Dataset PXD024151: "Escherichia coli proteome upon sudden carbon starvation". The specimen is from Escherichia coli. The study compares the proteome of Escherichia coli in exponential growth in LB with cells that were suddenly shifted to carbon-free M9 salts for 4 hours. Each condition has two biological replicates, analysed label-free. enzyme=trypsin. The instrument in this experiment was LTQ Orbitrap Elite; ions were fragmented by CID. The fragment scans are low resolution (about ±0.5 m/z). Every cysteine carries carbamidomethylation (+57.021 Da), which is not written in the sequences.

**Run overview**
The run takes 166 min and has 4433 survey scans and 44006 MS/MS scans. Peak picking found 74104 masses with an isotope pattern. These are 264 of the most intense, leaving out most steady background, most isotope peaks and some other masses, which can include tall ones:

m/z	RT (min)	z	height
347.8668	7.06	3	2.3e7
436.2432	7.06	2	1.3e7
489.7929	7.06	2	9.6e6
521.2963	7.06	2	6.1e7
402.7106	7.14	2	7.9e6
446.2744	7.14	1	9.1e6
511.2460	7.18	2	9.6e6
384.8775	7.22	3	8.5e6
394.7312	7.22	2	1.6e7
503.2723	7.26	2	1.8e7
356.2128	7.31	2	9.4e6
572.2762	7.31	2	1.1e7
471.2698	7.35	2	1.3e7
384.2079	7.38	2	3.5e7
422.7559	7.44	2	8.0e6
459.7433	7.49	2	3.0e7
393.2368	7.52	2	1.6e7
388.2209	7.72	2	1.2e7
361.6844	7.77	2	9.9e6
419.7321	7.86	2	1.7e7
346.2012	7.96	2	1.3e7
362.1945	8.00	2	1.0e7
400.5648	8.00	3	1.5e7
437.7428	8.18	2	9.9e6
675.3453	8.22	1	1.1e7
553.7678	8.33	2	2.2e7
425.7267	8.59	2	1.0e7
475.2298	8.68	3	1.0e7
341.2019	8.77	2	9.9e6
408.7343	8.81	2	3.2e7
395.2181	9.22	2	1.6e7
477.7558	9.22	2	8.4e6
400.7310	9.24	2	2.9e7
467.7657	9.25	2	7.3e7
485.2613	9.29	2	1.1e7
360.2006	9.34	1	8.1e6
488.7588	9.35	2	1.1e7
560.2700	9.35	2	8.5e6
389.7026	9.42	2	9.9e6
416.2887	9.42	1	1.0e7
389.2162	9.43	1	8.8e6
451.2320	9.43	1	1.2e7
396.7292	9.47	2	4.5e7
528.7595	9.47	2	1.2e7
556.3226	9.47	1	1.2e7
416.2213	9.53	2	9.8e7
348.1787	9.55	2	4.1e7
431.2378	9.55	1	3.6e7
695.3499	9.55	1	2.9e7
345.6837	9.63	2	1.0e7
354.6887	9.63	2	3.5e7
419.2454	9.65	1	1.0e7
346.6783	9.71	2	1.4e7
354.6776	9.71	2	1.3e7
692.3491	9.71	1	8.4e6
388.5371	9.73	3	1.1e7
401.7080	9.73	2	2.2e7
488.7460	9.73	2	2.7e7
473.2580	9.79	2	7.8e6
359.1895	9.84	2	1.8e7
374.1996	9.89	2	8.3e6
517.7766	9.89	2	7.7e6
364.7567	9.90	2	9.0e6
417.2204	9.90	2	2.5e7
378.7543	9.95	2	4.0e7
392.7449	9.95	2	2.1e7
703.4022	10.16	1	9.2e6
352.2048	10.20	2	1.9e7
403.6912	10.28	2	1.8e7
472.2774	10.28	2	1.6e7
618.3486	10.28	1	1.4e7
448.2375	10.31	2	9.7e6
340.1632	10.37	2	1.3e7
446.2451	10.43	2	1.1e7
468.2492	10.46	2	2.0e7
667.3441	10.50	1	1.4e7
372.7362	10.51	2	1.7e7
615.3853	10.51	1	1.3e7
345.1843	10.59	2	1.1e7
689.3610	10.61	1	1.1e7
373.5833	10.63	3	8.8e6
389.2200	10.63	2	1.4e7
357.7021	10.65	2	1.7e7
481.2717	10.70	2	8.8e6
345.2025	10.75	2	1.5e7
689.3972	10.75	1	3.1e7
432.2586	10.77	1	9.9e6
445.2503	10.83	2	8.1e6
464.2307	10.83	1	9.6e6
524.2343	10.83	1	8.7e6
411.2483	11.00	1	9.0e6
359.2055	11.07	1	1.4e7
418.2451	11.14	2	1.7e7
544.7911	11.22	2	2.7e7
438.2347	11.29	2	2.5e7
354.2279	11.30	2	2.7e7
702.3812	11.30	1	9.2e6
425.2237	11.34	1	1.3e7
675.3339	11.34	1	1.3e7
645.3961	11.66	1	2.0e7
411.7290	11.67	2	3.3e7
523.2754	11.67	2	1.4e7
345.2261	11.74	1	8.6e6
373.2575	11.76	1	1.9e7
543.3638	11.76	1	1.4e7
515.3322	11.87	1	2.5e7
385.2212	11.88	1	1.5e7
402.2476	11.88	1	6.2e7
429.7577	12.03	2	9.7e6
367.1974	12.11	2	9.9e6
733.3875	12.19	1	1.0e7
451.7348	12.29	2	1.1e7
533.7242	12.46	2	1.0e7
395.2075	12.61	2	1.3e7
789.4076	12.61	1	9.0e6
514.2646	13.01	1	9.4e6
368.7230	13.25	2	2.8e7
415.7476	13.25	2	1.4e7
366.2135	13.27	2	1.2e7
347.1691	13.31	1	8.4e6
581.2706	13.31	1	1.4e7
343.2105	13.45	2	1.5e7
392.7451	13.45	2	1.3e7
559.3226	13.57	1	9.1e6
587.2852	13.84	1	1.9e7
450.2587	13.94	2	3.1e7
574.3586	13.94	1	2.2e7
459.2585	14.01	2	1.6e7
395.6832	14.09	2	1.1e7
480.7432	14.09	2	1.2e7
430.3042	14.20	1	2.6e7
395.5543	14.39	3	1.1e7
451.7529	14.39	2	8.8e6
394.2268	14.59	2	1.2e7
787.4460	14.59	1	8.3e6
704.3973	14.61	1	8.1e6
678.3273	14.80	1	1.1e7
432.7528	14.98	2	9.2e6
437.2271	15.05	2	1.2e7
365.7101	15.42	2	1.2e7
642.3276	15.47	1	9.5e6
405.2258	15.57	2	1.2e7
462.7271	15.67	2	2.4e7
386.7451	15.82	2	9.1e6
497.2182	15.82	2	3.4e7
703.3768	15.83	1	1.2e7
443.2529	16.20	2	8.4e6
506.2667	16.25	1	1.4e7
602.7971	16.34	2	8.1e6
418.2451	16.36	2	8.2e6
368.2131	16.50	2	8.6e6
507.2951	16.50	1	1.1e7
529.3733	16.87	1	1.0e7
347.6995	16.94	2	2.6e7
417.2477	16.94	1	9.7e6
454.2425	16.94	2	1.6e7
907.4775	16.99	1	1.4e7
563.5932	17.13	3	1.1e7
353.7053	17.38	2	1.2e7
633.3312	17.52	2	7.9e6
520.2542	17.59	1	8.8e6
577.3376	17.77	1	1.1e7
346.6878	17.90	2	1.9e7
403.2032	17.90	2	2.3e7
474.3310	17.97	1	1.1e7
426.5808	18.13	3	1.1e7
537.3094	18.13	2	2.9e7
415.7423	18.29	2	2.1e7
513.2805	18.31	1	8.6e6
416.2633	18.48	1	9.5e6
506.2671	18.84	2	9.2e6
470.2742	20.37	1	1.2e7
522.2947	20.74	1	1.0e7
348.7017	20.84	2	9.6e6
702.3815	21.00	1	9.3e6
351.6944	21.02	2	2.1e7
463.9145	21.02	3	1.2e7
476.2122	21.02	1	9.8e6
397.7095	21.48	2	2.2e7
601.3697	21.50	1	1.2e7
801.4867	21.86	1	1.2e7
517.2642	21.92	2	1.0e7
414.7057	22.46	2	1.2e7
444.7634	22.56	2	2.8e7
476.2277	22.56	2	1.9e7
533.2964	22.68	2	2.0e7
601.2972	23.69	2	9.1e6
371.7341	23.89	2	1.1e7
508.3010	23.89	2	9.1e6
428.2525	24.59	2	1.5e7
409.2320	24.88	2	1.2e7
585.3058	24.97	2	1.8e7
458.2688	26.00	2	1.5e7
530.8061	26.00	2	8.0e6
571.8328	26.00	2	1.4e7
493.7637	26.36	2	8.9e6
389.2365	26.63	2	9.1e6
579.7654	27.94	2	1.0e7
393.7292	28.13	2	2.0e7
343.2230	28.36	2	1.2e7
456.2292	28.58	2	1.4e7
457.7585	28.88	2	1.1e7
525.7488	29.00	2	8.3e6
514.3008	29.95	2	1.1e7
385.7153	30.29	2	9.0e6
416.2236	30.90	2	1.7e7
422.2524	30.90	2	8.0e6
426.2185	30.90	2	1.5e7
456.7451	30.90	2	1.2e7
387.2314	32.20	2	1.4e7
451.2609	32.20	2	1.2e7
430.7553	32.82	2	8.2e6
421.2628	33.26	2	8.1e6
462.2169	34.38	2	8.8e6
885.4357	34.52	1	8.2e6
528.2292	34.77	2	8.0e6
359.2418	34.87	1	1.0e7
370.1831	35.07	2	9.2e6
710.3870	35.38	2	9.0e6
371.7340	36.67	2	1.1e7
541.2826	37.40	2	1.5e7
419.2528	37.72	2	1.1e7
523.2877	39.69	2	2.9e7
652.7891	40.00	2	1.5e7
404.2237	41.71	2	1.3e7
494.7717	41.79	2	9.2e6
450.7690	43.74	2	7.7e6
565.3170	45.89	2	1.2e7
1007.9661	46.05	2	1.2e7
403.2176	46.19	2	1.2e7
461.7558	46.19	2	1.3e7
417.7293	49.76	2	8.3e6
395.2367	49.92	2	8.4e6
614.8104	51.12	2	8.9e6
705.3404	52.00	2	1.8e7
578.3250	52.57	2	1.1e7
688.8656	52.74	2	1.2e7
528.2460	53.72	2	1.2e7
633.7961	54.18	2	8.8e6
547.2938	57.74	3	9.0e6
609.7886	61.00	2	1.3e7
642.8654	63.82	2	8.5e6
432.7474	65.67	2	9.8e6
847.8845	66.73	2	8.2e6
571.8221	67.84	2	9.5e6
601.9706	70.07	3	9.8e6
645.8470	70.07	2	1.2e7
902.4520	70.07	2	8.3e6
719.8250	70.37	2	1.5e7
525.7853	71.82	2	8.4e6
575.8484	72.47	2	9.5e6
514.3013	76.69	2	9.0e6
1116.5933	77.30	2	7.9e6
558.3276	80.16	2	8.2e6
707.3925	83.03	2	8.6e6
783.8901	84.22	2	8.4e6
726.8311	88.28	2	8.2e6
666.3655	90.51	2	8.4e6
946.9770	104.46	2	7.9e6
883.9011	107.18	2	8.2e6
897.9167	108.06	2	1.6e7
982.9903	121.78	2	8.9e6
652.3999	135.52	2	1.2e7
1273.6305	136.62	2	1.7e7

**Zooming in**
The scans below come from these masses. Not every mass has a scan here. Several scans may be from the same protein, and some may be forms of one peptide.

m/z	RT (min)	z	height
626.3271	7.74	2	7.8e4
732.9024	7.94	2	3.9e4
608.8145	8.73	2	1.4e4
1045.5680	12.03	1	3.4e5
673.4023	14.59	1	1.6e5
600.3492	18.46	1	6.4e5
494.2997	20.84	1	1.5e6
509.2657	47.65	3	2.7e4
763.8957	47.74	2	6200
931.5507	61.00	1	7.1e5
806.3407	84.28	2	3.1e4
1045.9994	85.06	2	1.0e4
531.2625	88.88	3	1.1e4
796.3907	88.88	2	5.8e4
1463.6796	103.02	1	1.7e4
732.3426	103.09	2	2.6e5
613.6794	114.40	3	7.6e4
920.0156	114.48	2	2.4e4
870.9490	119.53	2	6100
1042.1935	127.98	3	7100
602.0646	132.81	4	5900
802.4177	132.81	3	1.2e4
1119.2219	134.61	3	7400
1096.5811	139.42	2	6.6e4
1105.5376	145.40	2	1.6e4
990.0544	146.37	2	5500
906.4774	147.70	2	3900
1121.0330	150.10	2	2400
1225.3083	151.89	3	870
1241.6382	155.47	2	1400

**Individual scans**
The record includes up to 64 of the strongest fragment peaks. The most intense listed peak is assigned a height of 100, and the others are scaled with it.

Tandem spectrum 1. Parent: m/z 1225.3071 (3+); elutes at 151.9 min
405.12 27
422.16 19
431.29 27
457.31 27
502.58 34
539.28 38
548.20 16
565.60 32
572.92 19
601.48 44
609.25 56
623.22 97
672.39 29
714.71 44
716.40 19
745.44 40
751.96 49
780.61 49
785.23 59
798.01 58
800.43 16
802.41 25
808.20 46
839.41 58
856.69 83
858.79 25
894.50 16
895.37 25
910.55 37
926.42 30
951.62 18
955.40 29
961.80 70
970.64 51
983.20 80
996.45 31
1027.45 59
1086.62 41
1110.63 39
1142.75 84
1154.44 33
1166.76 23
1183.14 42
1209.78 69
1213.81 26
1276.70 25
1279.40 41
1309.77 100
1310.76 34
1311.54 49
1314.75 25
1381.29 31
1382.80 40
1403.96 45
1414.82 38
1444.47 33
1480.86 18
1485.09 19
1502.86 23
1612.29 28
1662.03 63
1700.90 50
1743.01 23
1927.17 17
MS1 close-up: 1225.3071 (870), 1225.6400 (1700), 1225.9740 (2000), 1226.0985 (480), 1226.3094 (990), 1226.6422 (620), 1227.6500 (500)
Peak annotations: 431.29 -> y3 +QQR, 502.58 -> y4 +A, 601.48 -> y5 +V, 714.71 -> y6 +L, 856.69 -> y8 +AA, 1213.81 -> y11 +DEL, 1314.75 -> y12 +T, 457.31 -> b4, 1480.86 -> b28(2+), 951.62 -> y9-H2O
Match: NQLTTQQLINGVAGTDFMLKGETDELAALVAQQR, probability 0.90
From: Periplasmic chaperone PpiD (ppiD, P0ADY1)

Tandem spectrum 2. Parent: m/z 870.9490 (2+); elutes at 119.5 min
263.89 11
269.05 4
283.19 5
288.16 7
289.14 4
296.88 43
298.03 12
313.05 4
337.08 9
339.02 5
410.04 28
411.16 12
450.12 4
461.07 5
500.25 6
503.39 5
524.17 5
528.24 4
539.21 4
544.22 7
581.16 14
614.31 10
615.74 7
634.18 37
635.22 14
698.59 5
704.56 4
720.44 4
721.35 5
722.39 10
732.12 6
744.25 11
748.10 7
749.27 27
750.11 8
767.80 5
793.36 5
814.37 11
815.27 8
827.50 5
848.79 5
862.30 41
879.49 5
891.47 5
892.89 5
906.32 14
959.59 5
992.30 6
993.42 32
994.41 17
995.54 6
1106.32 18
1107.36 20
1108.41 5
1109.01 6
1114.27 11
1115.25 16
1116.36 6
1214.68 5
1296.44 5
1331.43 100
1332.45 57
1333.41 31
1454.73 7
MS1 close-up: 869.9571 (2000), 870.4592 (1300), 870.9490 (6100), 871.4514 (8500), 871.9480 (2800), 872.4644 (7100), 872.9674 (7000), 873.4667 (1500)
Peak annotations: 503.39 -> y4, 634.18 -> y5 +M, 749.27 -> y6 +D, 862.30 -> y7 +L, 993.42 -> y8 +M, 1106.32 -> y9 +L, 1331.43 -> y11 +PQ, 814.37 -> y14(2+) +PAQ, 410.04 -> b4, 879.49 -> b8, 992.30 -> b9 +L, 1107.36 -> b10 +D, 732.12 -> y6-NH3, 263.89 -> b3-H2O, 750.11 -> y6 isotope, 994.41 -> y8 isotope, 1108.41 -> b10 isotope, 1332.45 -> y11 isotope
Match: IPAQPQLMLDMEQAR, probability 0.99
From: Thiosulfate sulfurtransferase YnjE (ynjE, P78067)

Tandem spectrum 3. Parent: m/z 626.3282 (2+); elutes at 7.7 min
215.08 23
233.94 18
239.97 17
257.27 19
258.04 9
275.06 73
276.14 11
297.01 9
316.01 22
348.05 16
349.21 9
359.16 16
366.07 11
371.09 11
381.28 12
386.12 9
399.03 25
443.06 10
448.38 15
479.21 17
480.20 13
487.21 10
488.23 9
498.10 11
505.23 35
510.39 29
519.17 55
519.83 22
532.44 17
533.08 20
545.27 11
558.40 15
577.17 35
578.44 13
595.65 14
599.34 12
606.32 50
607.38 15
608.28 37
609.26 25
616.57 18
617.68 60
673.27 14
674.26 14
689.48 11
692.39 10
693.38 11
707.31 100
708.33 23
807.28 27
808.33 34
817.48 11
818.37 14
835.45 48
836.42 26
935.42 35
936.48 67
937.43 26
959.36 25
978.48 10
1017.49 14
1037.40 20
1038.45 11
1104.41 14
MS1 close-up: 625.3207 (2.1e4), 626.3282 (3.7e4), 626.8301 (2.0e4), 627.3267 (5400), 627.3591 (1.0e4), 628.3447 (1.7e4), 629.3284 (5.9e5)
Peak annotations: 275.06 -> y2 +KK, 505.23 -> y4 +TE, 606.32 -> y5 +T, 707.31 -> y6 +T, 835.45 -> y7 +Q, 936.48 -> y8 +T, 1037.40 -> y9 +T, 519.17 -> y9(2+), 577.17 -> y10(2+) +D, 215.08 -> b2 +VD, 316.01 -> b3 +T, 545.27 -> b5 +TQ, 487.21 -> y4-H2O, 818.37 -> y7-NH3, 959.36 -> b9-H2O, 617.68 -> precursor-H2O(2+), 607.38 -> y5 isotope, 708.33 -> y6 isotope, 836.42 -> y7 isotope, 937.43 -> y8 isotope, 1038.45 -> y9 isotope
Match: VDTTQTTTEKK, probability 0.99
From: PTS system mannose-specific EIID component (manZ, P69807)

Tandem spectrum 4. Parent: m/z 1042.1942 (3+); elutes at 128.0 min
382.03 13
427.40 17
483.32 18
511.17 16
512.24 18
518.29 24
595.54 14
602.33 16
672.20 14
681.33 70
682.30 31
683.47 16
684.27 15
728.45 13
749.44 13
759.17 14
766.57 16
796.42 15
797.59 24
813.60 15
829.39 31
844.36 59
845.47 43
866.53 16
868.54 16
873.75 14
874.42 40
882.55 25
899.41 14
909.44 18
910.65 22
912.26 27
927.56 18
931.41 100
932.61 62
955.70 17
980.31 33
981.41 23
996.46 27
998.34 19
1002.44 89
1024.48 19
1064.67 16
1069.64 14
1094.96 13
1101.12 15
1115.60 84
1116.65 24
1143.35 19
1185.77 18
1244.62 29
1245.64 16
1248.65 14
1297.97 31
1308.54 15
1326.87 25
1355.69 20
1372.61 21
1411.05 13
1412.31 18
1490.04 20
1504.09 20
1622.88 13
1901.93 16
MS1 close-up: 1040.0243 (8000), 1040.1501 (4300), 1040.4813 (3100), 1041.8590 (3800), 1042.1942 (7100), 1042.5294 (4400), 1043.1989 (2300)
Peak annotations: 518.29 -> y4, 681.33 -> y5 +Y, 844.36 -> y6 +Y, 931.41 -> y7 +S, 1002.44 -> y8 +A, 1115.60 -> y9 +I, 1244.62 -> y10 +E, 1372.61 -> y11 +Q, 1297.97 -> y23(2+), 927.56 -> b9, 1069.64 -> b11 +AA, 1622.88 -> b16, 512.24 -> b5-H2O, 796.42 -> b8-H2O, 909.44 -> b9-H2O, 682.30 -> y5 isotope, 1116.65 -> y9 isotope, 1245.64 -> y10 isotope
Match: EATIDVNALAAKQPVTEQEIASYYEQNK via the M+1 peak, probability 0.55; else EATIDVNALAAKQ(deam)PVTEQEIASYYEQNK, probability 0.25; else EATIDVNALAAKQPVTEQ(deam)EIASYYEQNK, probability 0.05; else anything else, probability 0.15
From: Periplasmic chaperone PpiD (ppiD, P0ADY1)

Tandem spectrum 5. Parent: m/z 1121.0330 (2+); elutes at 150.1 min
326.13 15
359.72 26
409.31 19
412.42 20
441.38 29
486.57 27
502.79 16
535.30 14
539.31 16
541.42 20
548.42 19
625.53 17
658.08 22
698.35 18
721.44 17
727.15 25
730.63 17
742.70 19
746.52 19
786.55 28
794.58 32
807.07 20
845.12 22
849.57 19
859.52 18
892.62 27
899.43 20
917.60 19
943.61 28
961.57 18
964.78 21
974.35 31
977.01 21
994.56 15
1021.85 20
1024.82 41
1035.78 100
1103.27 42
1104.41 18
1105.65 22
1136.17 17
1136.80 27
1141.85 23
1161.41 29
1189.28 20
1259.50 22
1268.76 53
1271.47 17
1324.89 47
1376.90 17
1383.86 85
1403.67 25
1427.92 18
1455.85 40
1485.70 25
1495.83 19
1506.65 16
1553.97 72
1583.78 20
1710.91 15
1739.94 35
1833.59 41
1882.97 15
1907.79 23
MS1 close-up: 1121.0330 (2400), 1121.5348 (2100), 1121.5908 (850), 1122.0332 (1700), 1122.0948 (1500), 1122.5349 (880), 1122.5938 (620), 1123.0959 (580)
Peak annotations: 721.44 -> y6, 849.57 -> y7 +Q, 964.78 -> y8 +D, 1035.78 -> y9 +A, 1136.80 -> y10 +T, 1324.89 -> y12 +GM, 1455.85 -> y13 +M, 1583.78 -> y14 +Q, 786.55 -> b7, 917.60 -> b8 +M, 974.35 -> b9 +G, 1105.65 -> b10 +M, 1882.97 -> b17, 541.42 -> y5-NH3, 899.43 -> b8-H2O
Match: YN(-nh3)GILNQMGMTADQYAQALR, probability 0.35; else YNGILN(-nh3)QMGMTADQYAQALR, probability 0.35; else anything else, probability 0.30
The peaks do not settle the modification site.
From: Periplasmic chaperone PpiD (ppiD, P0ADY1), if the peptide is right

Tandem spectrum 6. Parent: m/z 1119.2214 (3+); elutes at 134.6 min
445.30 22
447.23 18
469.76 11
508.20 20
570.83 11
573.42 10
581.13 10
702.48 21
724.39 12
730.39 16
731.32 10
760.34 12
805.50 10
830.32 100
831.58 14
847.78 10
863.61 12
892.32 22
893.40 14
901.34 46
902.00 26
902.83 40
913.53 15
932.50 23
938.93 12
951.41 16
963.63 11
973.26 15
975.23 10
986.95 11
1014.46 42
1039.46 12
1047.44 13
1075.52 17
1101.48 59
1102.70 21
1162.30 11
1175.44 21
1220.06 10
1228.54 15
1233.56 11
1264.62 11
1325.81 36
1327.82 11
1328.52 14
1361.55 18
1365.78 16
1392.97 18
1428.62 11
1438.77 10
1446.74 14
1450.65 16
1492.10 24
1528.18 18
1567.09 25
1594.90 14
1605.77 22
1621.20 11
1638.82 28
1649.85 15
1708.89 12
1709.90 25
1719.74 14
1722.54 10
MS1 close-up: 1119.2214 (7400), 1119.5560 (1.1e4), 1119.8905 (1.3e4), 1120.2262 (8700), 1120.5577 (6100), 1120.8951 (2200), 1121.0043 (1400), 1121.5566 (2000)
Peak annotations: 445.30 -> y5, 830.32 -> y9, 901.34 -> y10 +A, 1014.46 -> y11 +L, 1101.48 -> y12 +S, 1446.74 -> y15 +DTE, 863.61 -> y26(3+), 1708.89 -> b16, 1228.54 -> b23(2+), 1327.82 -> b26(2+) +AGA, 1492.10 -> b29(2+) +EQA, 1428.62 -> y15-H2O
Match: ALDAYYALQQKVSDAASNDTESLAGAEQAAGVK, probability 0.90
From: Periplasmic chaperone PpiD (ppiD, P0ADY1)

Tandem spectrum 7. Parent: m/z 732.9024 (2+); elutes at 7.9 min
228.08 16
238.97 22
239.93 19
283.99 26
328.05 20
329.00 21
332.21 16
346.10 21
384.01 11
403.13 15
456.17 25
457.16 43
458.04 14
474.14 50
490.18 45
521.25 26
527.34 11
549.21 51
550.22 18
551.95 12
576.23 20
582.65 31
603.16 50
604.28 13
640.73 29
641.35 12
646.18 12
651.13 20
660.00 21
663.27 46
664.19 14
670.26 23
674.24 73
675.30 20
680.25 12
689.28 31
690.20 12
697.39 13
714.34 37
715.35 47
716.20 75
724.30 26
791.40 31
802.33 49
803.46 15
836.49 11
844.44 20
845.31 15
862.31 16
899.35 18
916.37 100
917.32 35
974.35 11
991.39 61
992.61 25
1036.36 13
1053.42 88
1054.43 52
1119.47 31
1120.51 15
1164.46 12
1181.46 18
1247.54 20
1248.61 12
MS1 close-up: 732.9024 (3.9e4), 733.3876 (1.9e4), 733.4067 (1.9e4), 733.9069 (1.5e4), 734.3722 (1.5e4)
Peak annotations: 346.10 -> y3 +QAK, 474.14 -> y4 +Q, 603.16 -> y5 +E, 674.24 -> y6 +A, 802.33 -> y7 +K, 916.37 -> y8 +N, 1053.42 -> y9 +H, 527.34 -> y9(2+), 1181.46 -> y10 +Q, 640.73 -> y11(2+) +V, 697.39 -> y12(2+) +L, 283.99 -> b3 +ALV, 549.21 -> b5 +QH, 663.27 -> b6 +N, 332.21 -> b6(2+), 791.40 -> b7 +K, 862.31 -> b8 +A, 991.39 -> b9 +E, 1119.47 -> b10 +Q, 1247.54 -> b11 +Q, 328.05 -> y3-H2O, 456.17 -> y4-H2O, 457.16 -> y4-NH3, 899.35 -> y8-NH3, 1164.46 -> y10-NH3, 646.18 -> b6-NH3, 844.44 -> b8-H2O, 974.35 -> b9-NH3, 521.25 -> a5, 458.04 -> y4-NH3 isotope, 550.22 -> b5 isotope, 604.28 -> y5 isotope, 664.19 -> b6 isotope, 675.30 -> y6 isotope, 803.46 -> y7 isotope, 917.32 -> y8 isotope, 1054.43 -> y9 isotope, 1120.51 -> b10 isotope, 1248.61 -> b11 isotope
Match: ALVQHNKAEQQAK, probability 0.99
From: Periplasmic chaperone PpiD (ppiD, P0ADY1)

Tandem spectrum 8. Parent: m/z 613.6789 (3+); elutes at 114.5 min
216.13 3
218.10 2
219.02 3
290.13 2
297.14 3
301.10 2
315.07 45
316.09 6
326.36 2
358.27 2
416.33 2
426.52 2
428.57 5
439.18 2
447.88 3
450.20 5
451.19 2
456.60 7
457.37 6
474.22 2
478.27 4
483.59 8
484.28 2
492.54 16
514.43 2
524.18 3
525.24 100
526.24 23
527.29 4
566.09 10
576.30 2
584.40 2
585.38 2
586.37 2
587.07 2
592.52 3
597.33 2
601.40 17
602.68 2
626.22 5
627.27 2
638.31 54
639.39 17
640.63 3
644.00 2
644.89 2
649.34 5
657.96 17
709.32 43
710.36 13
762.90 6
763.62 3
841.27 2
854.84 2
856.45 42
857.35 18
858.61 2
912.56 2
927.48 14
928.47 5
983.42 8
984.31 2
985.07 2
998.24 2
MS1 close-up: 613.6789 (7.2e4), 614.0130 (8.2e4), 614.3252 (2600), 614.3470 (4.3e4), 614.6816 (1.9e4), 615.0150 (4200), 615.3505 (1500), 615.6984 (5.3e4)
Peak annotations: 218.10 -> y2 +AK, 315.07 -> y3 +P, 525.24 -> y5 +PL, 638.31 -> y6 +L, 709.32 -> y7 +A, 856.45 -> y8 +F, 927.48 -> y9 +A, 301.10 -> b3 +SGR, 626.22 -> b6 +DPI, 456.60 -> b9(2+) +SQA, 983.42 -> b10 +A, 492.54 -> b10(2+), 601.40 -> b12(2+) +FA, 657.96 -> b13(2+) +L, 762.90 -> b15(2+) +PL, 297.14 -> y3-H2O, 483.59 -> b10-H2O(2+) or b10-NH3(2+), 526.24 -> y5 isotope, 627.27 -> b6 isotope, 639.39 -> y6 isotope, 710.36 -> y7 isotope, 857.35 -> y8 isotope, 928.47 -> y9 isotope, 984.31 -> b10 isotope
Match: SGRDPISQAAFALPLPAK, probability 0.99
From: Periplasmic chaperone PpiD (ppiD, P0ADY1)

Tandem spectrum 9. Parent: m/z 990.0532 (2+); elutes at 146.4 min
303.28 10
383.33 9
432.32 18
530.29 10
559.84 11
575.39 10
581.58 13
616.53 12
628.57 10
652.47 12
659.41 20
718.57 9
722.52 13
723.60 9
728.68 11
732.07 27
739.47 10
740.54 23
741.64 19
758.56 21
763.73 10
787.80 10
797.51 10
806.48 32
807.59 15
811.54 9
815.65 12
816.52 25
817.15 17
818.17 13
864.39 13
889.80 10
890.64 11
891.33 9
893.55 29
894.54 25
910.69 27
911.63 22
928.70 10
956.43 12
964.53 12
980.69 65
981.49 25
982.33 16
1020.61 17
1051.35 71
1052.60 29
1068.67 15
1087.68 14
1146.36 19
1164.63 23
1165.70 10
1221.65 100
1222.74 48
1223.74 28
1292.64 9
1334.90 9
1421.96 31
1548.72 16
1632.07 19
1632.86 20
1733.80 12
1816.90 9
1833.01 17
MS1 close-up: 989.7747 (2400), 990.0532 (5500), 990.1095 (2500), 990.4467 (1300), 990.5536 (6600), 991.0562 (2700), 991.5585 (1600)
Peak annotations: 432.32 -> y4, 659.41 -> y6 +NL, 806.48 -> y7 +F, 893.55 -> y8 +S, 980.69 -> y9 +S, 1051.35 -> y10 +A, 1164.63 -> y11 +L, 1221.65 -> y12 +G, 1334.90 -> y13 +L, 1421.96 -> y14 +S, 1632.07 -> y16 +PI, 816.52 -> y16(2+), 758.56 -> b7, 815.65 -> b8 +G, 928.70 -> b9 +L, 1833.01 -> b18, 740.54 -> b7-H2O, 797.51 -> b8-H2O, 1068.67 -> b11-H2O, 530.29 -> a5, 807.59 -> y7 isotope, 981.49 -> y9 isotope, 1165.70 -> y11 isotope, 1222.74 -> y12 isotope
Match: TVFPISLGLASSFNLDAVK, probability 0.99
From: Periplasmic beta-glucosidase (bglX, P33363)

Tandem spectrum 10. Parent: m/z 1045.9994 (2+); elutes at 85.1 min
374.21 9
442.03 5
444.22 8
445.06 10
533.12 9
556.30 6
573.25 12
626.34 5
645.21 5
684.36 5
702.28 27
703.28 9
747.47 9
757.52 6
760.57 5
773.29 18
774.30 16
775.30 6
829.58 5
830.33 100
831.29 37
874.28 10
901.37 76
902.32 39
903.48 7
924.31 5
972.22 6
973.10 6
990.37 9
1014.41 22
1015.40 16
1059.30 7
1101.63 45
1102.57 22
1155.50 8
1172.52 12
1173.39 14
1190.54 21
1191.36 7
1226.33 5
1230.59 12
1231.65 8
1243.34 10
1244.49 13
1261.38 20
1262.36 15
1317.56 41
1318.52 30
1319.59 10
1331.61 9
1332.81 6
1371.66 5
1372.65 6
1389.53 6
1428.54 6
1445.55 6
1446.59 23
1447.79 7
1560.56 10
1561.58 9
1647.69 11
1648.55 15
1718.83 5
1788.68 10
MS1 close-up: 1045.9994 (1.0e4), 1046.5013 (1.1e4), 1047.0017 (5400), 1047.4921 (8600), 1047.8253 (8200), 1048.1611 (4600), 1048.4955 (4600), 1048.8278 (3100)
Compared with scan 6, the neutral mass is about 1264.66 Da lighter. The peaks in common include scan 6's y5, y9, y10, y11, y12 and y15. Shifted by that mass: scan 6's b16 to 444.22 (b5 here).
Peak annotations: 374.21 -> y4, 445.06 -> y5 +A, 573.25 -> y6 +Q, 702.28 -> y7 +E, 773.29 -> y8 +A, 830.33 -> y9 +G, 901.37 -> y10 +A, 1014.41 -> y11 +L, 1101.63 -> y12 +S, 1230.59 -> y13 +E, 1331.61 -> y14 +T, 1446.59 -> y15 +D, 1560.56 -> y16 +N, 1647.69 -> y17 +S, 1718.83 -> y18 +A, 444.22 -> b5, 645.21 -> b7 +SN, 990.37 -> b10 +DTE, 1190.54 -> b12 +SL, 1261.38 -> b13 +A, 1389.53 -> b15 +GA, 1788.68 -> b19, 556.30 -> y6-NH3, 684.36 -> y7-H2O, 1428.54 -> y15-H2O, 972.22 -> b10-H2O, 1059.30 -> b11-H2O, 1172.52 -> b12-H2O, 1173.39 -> b12-NH3, 1244.49 -> b13-NH3, 703.28 -> y7 isotope, 831.29 -> y9 isotope, 902.32 -> y10 isotope, 1015.40 -> y11 isotope, 1102.57 -> y12 isotope, 1191.36 -> b12 isotope, 1231.65 -> y13 isotope, 1262.36 -> b13 isotope, 1332.81 -> y14 isotope, 1561.58 -> y16 isotope
Match: VSDAASNDTESLAGAEQAAGVK, probability 0.99
From: Periplasmic chaperone PpiD (ppiD, P0ADY1)

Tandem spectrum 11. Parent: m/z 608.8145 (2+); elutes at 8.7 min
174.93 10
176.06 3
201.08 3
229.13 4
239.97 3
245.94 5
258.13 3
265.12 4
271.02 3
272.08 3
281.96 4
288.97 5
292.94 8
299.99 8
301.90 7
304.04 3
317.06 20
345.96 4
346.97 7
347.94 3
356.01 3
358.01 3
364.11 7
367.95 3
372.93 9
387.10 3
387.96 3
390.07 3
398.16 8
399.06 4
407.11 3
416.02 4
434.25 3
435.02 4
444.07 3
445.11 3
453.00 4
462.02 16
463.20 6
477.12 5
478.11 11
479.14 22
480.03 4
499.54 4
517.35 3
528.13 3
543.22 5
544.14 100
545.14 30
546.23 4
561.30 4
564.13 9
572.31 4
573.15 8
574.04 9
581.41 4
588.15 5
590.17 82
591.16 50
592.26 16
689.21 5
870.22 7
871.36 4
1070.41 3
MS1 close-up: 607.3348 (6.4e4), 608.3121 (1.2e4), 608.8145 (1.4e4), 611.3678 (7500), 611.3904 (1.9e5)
Peak annotations: 346.97 -> y3 +AEK, 462.02 -> y4 +D, 689.21 -> y6 +KV, 201.08 -> b2 +AE, 528.13 -> b5 +QQA, 1070.41 -> b10, 444.07 -> y4-H2O, 543.22 -> y5-H2O, 544.14 -> y5-NH3, 564.13 -> y10-H2O(2+), 463.20 -> y4 isotope, 545.14 -> y5-NH3 isotope
Match: AEQQAKVDAEK, probability 0.99
From: Periplasmic chaperone PpiD (ppiD, P0ADY1)

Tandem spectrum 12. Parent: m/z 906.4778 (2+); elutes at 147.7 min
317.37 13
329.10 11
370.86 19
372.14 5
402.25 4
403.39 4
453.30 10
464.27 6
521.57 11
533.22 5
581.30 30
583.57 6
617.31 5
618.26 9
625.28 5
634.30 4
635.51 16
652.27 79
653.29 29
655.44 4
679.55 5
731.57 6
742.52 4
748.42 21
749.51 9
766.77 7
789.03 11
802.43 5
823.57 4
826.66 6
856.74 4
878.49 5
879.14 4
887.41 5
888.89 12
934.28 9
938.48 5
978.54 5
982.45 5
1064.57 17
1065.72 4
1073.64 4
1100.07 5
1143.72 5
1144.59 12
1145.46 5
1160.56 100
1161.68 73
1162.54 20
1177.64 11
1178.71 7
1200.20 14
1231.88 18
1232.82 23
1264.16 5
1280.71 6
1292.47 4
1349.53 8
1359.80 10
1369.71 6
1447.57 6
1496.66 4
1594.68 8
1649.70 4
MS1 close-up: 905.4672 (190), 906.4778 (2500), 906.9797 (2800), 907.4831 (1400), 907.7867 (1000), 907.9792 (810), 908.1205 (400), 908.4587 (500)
Peak annotations: 317.37 -> y3 +VAK, 464.27 -> y4 +F, 521.57 -> y5 +G, 635.51 -> y6 +N, 748.42 -> y7 +L, 1160.56 -> y10 +PEW, 1231.88 -> y11 +A, 1359.80 -> y12 +Q, 453.30 -> b4, 581.30 -> b5 +Q, 652.27 -> b6 +A, 878.49 -> b8 +PE, 1064.57 -> b9 +W, 1177.64 -> b10 +L, 1594.68 -> b14, 617.31 -> y6-H2O, 618.26 -> y6-NH3, 1143.72 -> y10-NH3, 634.30 -> b6-H2O, 653.29 -> b6 isotope, 1065.72 -> b9 isotope, 1161.68 -> y10 isotope, 1178.71 -> b10 isotope
Match: (pyro)-QVLEQAPEWLNGFVAK, probability 0.99
From: 4-diphosphocytidyl-2-C-methyl-D-erythritol kinase (ispE, P62616)

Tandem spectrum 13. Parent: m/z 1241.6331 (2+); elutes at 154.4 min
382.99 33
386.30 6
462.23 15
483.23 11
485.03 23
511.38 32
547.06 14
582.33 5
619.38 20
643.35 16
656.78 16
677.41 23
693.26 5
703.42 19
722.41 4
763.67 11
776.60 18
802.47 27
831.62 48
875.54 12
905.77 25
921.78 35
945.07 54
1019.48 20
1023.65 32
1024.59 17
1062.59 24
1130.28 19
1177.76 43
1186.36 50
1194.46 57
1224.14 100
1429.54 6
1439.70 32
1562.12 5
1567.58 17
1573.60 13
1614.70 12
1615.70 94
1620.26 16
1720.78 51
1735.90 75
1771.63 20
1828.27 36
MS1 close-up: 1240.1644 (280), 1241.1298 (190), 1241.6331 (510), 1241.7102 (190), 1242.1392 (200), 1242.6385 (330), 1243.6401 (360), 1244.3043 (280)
Peak annotations: no ion series assigned
Match: no peptide assigned

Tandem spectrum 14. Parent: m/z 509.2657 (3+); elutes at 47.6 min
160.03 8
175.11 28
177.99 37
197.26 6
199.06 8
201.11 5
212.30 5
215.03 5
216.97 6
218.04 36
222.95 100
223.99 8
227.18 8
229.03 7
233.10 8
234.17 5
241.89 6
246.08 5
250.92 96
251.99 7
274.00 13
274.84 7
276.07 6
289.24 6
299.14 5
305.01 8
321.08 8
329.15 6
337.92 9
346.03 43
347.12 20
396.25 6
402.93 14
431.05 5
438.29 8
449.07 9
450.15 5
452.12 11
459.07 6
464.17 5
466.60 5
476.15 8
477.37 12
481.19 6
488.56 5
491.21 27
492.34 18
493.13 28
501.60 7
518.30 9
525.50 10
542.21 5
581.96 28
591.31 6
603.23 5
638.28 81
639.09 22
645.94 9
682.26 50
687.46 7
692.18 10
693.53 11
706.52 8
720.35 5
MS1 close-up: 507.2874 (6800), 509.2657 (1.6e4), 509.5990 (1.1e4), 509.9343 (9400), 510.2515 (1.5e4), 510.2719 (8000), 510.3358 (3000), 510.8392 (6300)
Peak annotations: 218.04 -> y2 +AK, 347.12 -> y3 +E, 591.31 -> y5 +ED, 692.18 -> y6 +T, 525.50 -> y9(2+) +QTK, 581.96 -> y10(2+) +I, 638.28 -> y11(2+) +I, 682.26 -> y12(2+) +S, 250.92 -> b2 +YS, 452.12 -> y8-H2O(2+), 233.10 -> b2-H2O, 645.94 -> b11-H2O(2+), 222.95 -> a2
Match: YSIIQTKTEDEAK, probability 0.99
From: Periplasmic chaperone PpiD (ppiD, P0ADY1)

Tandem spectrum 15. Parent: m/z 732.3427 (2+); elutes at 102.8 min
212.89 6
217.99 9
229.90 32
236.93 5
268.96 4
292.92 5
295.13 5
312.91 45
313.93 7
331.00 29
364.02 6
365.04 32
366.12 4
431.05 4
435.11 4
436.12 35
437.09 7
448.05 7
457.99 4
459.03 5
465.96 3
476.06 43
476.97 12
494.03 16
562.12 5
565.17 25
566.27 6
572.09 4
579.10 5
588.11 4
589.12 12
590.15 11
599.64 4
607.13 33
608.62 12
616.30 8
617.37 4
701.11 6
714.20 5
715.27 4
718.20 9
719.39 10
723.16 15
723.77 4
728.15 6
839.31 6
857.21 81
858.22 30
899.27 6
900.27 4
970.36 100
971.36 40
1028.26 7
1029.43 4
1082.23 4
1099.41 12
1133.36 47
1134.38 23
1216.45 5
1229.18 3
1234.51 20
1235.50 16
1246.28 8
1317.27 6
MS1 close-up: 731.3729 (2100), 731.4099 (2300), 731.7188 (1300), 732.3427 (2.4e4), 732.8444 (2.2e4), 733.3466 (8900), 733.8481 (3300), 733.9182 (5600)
Peak annotations: 217.99 -> y2 +AK, 365.04 -> y3 +F, 436.12 -> y4 +A, 565.17 -> y5 +E, 728.15 -> y6 +Y, 857.21 -> y7 +E, 970.36 -> y8 +L, 1133.36 -> y9 +Y, 1234.51 -> y10 +T, 229.90 -> b2 +ND, 331.00 -> b3 +T, 494.03 -> b4 +Y, 607.13 -> b5 +L, 899.27 -> b7 +EY, 1028.26 -> b8 +E, 1099.41 -> b9 +A, 1246.28 -> b10 +F, 839.31 -> y7-H2O, 1216.45 -> y10-H2O, 608.62 -> y10-H2O(2+), 212.89 -> b2-NH3, 312.91 -> b3-H2O, 476.06 -> b4-H2O, 589.12 -> b5-H2O, 718.20 -> b6-H2O, 1082.23 -> b9-NH3, 465.96 -> a4, 579.10 -> a5, 723.16 -> precursor-H2O(2+), 366.12 -> y3 isotope, 437.09 -> y4 isotope, 566.27 -> y5 isotope, 858.22 -> y7 isotope, 900.27 -> b7 isotope, 971.36 -> y8 isotope, 1029.43 -> b8 isotope, 1134.38 -> y9 isotope, 1235.50 -> y10 isotope
Match: NDTYLEYEAFAK, probability 0.99
From: Nucleoside-specific channel-forming protein Tsx (tsx, P0A928)

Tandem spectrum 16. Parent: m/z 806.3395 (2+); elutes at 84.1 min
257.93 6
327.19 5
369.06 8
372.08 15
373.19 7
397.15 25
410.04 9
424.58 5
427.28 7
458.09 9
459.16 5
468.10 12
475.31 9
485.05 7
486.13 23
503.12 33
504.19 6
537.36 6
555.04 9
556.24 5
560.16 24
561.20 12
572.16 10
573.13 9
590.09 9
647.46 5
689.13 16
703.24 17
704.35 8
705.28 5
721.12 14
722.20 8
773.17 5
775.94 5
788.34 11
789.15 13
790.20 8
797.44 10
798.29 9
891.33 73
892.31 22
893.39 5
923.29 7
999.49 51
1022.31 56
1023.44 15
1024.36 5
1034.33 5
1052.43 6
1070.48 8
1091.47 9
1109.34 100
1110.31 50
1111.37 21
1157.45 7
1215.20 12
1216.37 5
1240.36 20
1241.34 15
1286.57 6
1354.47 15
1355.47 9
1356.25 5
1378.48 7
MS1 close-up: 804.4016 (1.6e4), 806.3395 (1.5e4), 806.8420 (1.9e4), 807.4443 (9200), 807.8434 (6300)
Peak annotations: 397.15 -> y3 +YSK, 560.16 -> y4 +Y, 689.13 -> y5 +E, 891.33 -> y7 +SD, 1022.31 -> y8 +M, 1109.34 -> y9 +S, 555.04 -> y9(2+), 1240.36 -> y10 +M, 1354.47 -> y11 +N, 257.93 -> b3 +SGI, 372.08 -> b4 +N, 503.12 -> b5 +M, 590.09 -> b6 +S, 721.12 -> b7 +M, 923.29 -> b9 +SD, 1052.43 -> b10 +E, 1378.48 -> b12 +YY, 485.05 -> b5-H2O, 486.13 -> b5-NH3, 572.16 -> b6-H2O, 703.24 -> b7-H2O, 1034.33 -> b10-H2O, 797.44 -> precursor-H2O(2+), 504.19 -> b5 isotope, 561.20 -> y4 isotope, 704.35 -> b7-H2O isotope, 722.20 -> b7 isotope, 892.31 -> y7 isotope, 1023.44 -> y8 isotope, 1110.31 -> y9 isotope, 1241.34 -> y10 isotope, 1355.47 -> y11 isotope
Match: SGINMSMSDEYYSK, probability 0.99
From: Periplasmic beta-glucosidase (bglX, P33363)

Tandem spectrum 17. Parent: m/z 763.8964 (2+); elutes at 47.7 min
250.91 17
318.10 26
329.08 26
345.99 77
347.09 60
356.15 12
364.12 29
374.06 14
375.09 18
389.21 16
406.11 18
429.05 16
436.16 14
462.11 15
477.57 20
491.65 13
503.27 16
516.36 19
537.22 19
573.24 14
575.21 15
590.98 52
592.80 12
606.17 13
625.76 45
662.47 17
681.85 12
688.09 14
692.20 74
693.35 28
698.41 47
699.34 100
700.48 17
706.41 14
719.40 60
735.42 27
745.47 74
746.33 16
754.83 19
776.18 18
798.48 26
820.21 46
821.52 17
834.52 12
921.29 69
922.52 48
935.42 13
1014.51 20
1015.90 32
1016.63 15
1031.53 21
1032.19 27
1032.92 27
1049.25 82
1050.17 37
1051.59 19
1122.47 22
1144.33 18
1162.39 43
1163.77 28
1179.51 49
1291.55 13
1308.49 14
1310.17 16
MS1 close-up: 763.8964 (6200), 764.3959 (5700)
Peak annotations: 462.11 -> y4, 590.98 -> y5 +E, 692.20 -> y6 +T, 820.21 -> y7 +K, 921.29 -> y8 +T, 1049.25 -> y9 +Q, 1162.39 -> y10 +I, 250.91 -> b2 +YS, 364.12 -> b3 +I, 706.41 -> b6 +IQT, 834.52 -> b7 +K, 935.42 -> b8 +T, 1179.51 -> b10 +ED, 1308.49 -> b11 +E, 329.08 -> y3-H2O, 345.99 -> b3-H2O, 688.09 -> b6-H2O, 1291.55 -> b11-NH3, 693.35 -> y6 isotope, 1050.17 -> y9 isotope
Match: YSIIQTKTEDEAK via the M+1 peak, probability 0.99
From: Periplasmic chaperone PpiD (ppiD, P0ADY1)

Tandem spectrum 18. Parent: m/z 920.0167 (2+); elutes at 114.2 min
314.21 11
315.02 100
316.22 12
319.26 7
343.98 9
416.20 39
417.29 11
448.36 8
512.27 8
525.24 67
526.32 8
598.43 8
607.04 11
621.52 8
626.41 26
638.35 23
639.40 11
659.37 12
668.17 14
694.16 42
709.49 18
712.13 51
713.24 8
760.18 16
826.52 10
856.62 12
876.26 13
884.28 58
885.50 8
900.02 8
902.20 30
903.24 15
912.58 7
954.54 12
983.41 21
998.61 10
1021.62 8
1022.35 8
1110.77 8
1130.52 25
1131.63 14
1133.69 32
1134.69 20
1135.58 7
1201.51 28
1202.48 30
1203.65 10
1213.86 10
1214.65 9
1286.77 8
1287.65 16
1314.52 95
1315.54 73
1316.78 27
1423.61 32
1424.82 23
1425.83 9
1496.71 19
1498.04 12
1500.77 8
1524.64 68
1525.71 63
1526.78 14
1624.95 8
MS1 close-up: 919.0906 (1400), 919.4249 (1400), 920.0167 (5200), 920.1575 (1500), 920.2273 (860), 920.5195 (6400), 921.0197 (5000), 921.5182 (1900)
The same neutral mass as scan 8, in a different charge state and at about the same time. Shared peaks include scan 8's b6, b10, y3, y5, y6, y7 and y8.
Peak annotations: 315.02 -> y3 +PAK, 525.24 -> y5 +PL, 638.35 -> y6 +L, 709.49 -> y7 +A, 856.62 -> y8 +F, 998.61 -> y10 +AA, 1213.86 -> y12 +SQ, 1423.61 -> y14 +PI, 712.13 -> y14(2+), 416.20 -> b4, 626.41 -> b6 +PI, 912.58 -> b9 +SQA, 983.41 -> b10 +A, 1130.52 -> b11 +F, 1201.51 -> b12 +A, 1314.52 -> b13 +L, 1524.64 -> b15 +PL, 621.52 -> y6-NH3, 1496.71 -> a15, 598.43 -> y12-H2O(2+) or a6, 417.29 -> b4 isotope, 526.32 -> y5 isotope, 639.40 -> y6 isotope, 1131.63 -> b11 isotope, 1315.54 -> b13 isotope, 1525.71 -> b15 isotope
Match: SGRDPISQAAFALPLPAK, probability 0.99
From: Periplasmic chaperone PpiD (ppiD, P0ADY1)

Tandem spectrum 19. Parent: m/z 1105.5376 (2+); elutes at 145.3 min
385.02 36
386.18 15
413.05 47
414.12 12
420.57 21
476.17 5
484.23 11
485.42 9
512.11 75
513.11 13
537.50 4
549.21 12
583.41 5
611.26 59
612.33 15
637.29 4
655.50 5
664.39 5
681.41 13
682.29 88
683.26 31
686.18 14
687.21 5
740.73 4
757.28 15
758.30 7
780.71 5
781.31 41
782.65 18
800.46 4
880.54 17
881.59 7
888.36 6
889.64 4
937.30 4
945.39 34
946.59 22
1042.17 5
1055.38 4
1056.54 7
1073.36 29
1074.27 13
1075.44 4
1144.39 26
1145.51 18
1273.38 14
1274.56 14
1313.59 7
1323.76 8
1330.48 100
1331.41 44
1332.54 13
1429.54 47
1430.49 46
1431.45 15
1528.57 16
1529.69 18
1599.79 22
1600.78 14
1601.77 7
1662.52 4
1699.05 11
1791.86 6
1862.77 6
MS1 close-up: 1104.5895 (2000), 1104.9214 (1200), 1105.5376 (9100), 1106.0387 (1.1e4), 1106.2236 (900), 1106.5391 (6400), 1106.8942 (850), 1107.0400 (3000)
Peak annotations: 549.21 -> y5, 686.18 -> y6 +H, 757.28 -> y7 +A, 888.36 -> y8 +M, 945.39 -> y9 +G, 1073.36 -> y10 +Q, 1144.39 -> y11 +A, 1273.38 -> y12 +E, 637.29 -> y12(2+), 1330.48 -> y13 +G, 1429.54 -> y14 +V, 1528.57 -> y15 +V, 1599.79 -> y16 +A, 800.46 -> y16(2+), 413.05 -> b4, 512.11 -> b5 +V, 611.26 -> b6 +V, 682.29 -> b7 +A, 781.31 -> b8 +V, 880.54 -> b9 +V, 937.30 -> b10 +G, 1055.38 -> y10-H2O, 1313.59 -> y13-NH3, 664.39 -> b7-H2O, 385.02 -> a4, 484.23 -> a5, 414.12 -> b4 isotope, 513.11 -> b5 isotope, 612.33 -> b6 isotope, 683.26 -> b7 isotope, 687.21 -> y6 isotope, 758.30 -> y7 isotope, 881.59 -> b9 isotope, 1074.27 -> y10 isotope, 1145.51 -> y11 isotope, 1274.56 -> y12 isotope, 1331.41 -> y13 isotope, 1430.49 -> y14 isotope, 1529.69 -> y15 isotope, 1600.78 -> y16 isotope
Match: (pyro)-QSDVVVAVVGEAQGMAHEASSR, probability 0.99
From: Periplasmic beta-glucosidase (bglX, P33363)

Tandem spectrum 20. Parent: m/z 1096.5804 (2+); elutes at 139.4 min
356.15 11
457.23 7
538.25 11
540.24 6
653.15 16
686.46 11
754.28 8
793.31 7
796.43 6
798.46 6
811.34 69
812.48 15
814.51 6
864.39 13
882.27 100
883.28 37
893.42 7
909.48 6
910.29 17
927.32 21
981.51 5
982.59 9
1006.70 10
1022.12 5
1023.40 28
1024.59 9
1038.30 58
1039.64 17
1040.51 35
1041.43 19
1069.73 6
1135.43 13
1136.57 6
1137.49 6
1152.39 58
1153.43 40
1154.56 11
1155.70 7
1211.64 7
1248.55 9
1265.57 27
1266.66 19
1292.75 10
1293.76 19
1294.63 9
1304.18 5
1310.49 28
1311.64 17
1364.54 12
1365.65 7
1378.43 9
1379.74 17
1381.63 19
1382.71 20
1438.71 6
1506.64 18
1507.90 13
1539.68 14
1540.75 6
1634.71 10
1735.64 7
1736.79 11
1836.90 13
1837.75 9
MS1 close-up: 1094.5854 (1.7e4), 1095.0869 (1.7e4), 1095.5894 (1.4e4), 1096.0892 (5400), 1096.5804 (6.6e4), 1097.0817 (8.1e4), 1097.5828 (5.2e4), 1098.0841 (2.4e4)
Peak annotations: 538.25 -> y4, 653.15 -> y5 +D, 754.28 -> y6 +T, 811.34 -> y7 +G, 882.27 -> y8 +A, 981.51 -> y9 +V, 1038.30 -> y10 +G, 1152.39 -> y11 +N, 1265.57 -> y12 +I, 1506.64 -> y14 +QL, 1634.71 -> y15 +Q, 1735.64 -> y16 +T, 1836.90 -> y17 +T, 1039.64 -> y19(2+) +QL, 356.15 -> b3 +NQL, 457.23 -> b4 +T, 927.32 -> b8, 1040.51 -> b9 +I, 1211.64 -> b11 +NG, 1310.49 -> b12 +V, 1381.63 -> b13 +A, 1438.71 -> b14 +G, 1539.68 -> b15 +T, 793.31 -> y7-H2O, 1135.43 -> y11-NH3, 1248.55 -> y12-NH3, 540.24 -> b5-H2O, 796.43 -> b7-H2O, 909.48 -> b8-H2O, 910.29 -> b8-NH3, 1023.40 -> b9-NH3, 1364.54 -> b13-NH3, 812.48 -> y7 isotope, 883.28 -> y8 isotope, 1024.59 -> b9-NH3 isotope, 1041.43 -> b9 isotope, 1153.43 -> y11 isotope, 1266.66 -> y12 isotope, 1311.64 -> b12 isotope, 1365.65 -> b13-NH3 isotope, 1382.71 -> b13 isotope, 1540.75 -> b15 isotope, 1837.75 -> y17 isotope
Match: NQLTTQQLINGVAGTDFMLK, probability 0.99
From: Periplasmic chaperone PpiD (ppiD, P0ADY1)

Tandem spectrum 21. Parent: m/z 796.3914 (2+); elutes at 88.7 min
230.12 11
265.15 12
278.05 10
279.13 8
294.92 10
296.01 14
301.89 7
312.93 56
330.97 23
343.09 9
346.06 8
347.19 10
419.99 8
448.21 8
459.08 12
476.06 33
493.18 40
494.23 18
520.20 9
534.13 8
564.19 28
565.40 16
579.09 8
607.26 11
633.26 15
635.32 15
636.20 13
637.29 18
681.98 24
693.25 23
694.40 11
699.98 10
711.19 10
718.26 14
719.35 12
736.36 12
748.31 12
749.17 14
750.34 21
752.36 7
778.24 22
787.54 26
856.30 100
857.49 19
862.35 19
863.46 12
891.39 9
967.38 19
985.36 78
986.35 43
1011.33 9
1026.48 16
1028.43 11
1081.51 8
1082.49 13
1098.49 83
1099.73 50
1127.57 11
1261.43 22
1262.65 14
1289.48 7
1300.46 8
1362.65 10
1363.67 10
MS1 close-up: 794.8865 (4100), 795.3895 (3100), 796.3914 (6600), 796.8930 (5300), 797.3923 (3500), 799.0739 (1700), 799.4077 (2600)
Against scan 15, the neutral mass is about 128.10 Da heavier. Shared peaks include scan 15's b3, b5 and b8. Moved by the same mass: that scan's y2 to 346.06 (y3 here), y3 to 493.18 (y4 here), y4 to 564.19 (y5 here), y5 to 693.25 (y6 here), y6 to 856.30 (y7 here).
Peak annotations: 346.06 -> y3 +AKK, 493.18 -> y4 +F, 564.19 -> y5 +A, 693.25 -> y6 +E, 347.19 -> y6(2+), 856.30 -> y7 +Y, 985.36 -> y8 +E, 1098.49 -> y9 +L, 1261.43 -> y10 +Y, 1362.65 -> y11 +T, 681.98 -> y11(2+), 330.97 -> b3 +NDT, 607.26 -> b5 +YL, 1028.43 -> b8 +EYE, 967.38 -> y8-H2O, 1081.51 -> y9-NH3, 312.93 -> b3-H2O, 476.06 -> b4-H2O, 718.26 -> b6-H2O, 1011.33 -> b8-NH3, 1300.46 -> b11-NH3, 579.09 -> a5, 1289.48 -> a11, 787.54 -> precursor-H2O(2+), 494.23 -> y4 isotope, 694.40 -> y6 isotope, 857.49 -> y7 isotope, 986.35 -> y8 isotope
Match: NDTYLEYEAFAKK, probability 0.99
From: Nucleoside-specific channel-forming protein Tsx (tsx, P0A928)

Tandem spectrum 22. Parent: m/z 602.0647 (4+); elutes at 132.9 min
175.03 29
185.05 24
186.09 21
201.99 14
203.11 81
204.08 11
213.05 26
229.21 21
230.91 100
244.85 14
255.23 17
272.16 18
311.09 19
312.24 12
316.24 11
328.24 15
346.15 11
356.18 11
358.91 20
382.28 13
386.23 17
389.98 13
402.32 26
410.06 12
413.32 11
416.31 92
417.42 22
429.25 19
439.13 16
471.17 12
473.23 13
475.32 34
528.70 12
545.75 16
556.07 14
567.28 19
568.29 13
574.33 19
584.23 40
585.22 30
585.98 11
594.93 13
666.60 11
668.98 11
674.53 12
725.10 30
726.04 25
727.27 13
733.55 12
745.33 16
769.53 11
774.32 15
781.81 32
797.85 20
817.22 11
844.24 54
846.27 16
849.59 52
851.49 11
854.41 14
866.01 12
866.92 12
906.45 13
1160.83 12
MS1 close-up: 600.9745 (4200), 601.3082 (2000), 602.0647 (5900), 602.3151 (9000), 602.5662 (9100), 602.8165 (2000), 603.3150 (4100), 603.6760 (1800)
Peak annotations: 402.32 -> y4, 473.23 -> y5 +A, 849.59 -> y9, 725.10 -> y14(2+), 781.81 -> y15(2+) +L, 230.91 -> b2 +TE, 346.15 -> b3 +D, 475.32 -> b4 +E, 674.53 -> b6 +AK, 745.33 -> b7 +A, 844.24 -> b8 +V, 668.98 -> b19(3+), 213.05 -> b2-H2O, 328.24 -> b3-H2O, 203.11 -> a2
Match: TEDEAKAVLDELNKGGDFAALAK, probability 0.99
From: Periplasmic chaperone PpiD (ppiD, P0ADY1)

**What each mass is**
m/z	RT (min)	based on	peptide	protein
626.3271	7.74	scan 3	VDTTQTTTEKK	manZ
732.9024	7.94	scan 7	ALVQHNKAEQQAK	ppiD
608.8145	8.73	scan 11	AEQQAKVDAEK	ppiD
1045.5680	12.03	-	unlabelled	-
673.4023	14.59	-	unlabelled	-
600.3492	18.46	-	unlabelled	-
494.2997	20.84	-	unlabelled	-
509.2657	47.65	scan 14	YSIIQTKTEDEAK	ppiD
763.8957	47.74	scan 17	YSIIQTKTEDEAK via the M+1 peak	ppiD
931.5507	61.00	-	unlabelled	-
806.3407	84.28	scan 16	SGINMSMSDEYYSK	bglX
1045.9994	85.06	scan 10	VSDAASNDTESLAGAEQAAGVK	ppiD
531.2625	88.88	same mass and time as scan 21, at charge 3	NDTYLEYEAFAKK	tsx
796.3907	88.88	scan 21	NDTYLEYEAFAKK	tsx
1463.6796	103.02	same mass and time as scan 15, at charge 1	NDTYLEYEAFAK	tsx
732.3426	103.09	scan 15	NDTYLEYEAFAK	tsx
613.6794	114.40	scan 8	SGRDPISQAAFALPLPAK	ppiD
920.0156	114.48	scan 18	SGRDPISQAAFALPLPAK	ppiD
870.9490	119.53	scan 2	IPAQPQLMLDMEQAR	ynjE
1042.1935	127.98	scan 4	EATIDVNALAAKQPVTEQEIASYYEQNK via the M+1 peak (modification uncertain)	ppiD
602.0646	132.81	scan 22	TEDEAKAVLDELNKGGDFAALAK	ppiD
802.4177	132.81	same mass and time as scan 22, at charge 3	TEDEAKAVLDELNKGGDFAALAK	ppiD
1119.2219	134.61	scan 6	ALDAYYALQQKVSDAASNDTESLAGAEQAAGVK	ppiD
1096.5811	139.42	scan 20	NQLTTQQLINGVAGTDFMLK	ppiD
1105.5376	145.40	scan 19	(pyro)-QSDVVVAVVGEAQGMAHEASSR	bglX
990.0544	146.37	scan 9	TVFPISLGLASSFNLDAVK	bglX
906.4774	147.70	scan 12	(pyro)-QVLEQAPEWLNGFVAK	ispE
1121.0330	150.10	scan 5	YN(-nh3)GILNQMGMTADQYAQALR (only a guess)	ppiD, if the peptide is right
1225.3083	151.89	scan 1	NQLTTQQLINGVAGTDFMLKGETDELAALVAQQR	ppiD
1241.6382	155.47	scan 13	unlabelled	-

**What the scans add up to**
- Scans 1, 4, 6, 7, 8, 10, 11, 14, 17, 18, 20 and 22: 10 peptides of Periplasmic chaperone PpiD (ppiD, P0ADY1). These scans cover residues 158-191, 195-222, 271-300, 380-412, 488-505 and 535-552 of its 623 residues. Scan 5 may belong here too.
- Scans 9, 16 and 19: 3 peptides of Periplasmic beta-glucosidase (bglX, P33363). These scans cover residues 118-136, 313-326 and 501-522 of its 765 residues.
- Scans 15 and 21: 2 peptides of Nucleoside-specific channel-forming protein Tsx (tsx, P0A928). These scans cover residues 55-67 of its 294 residues.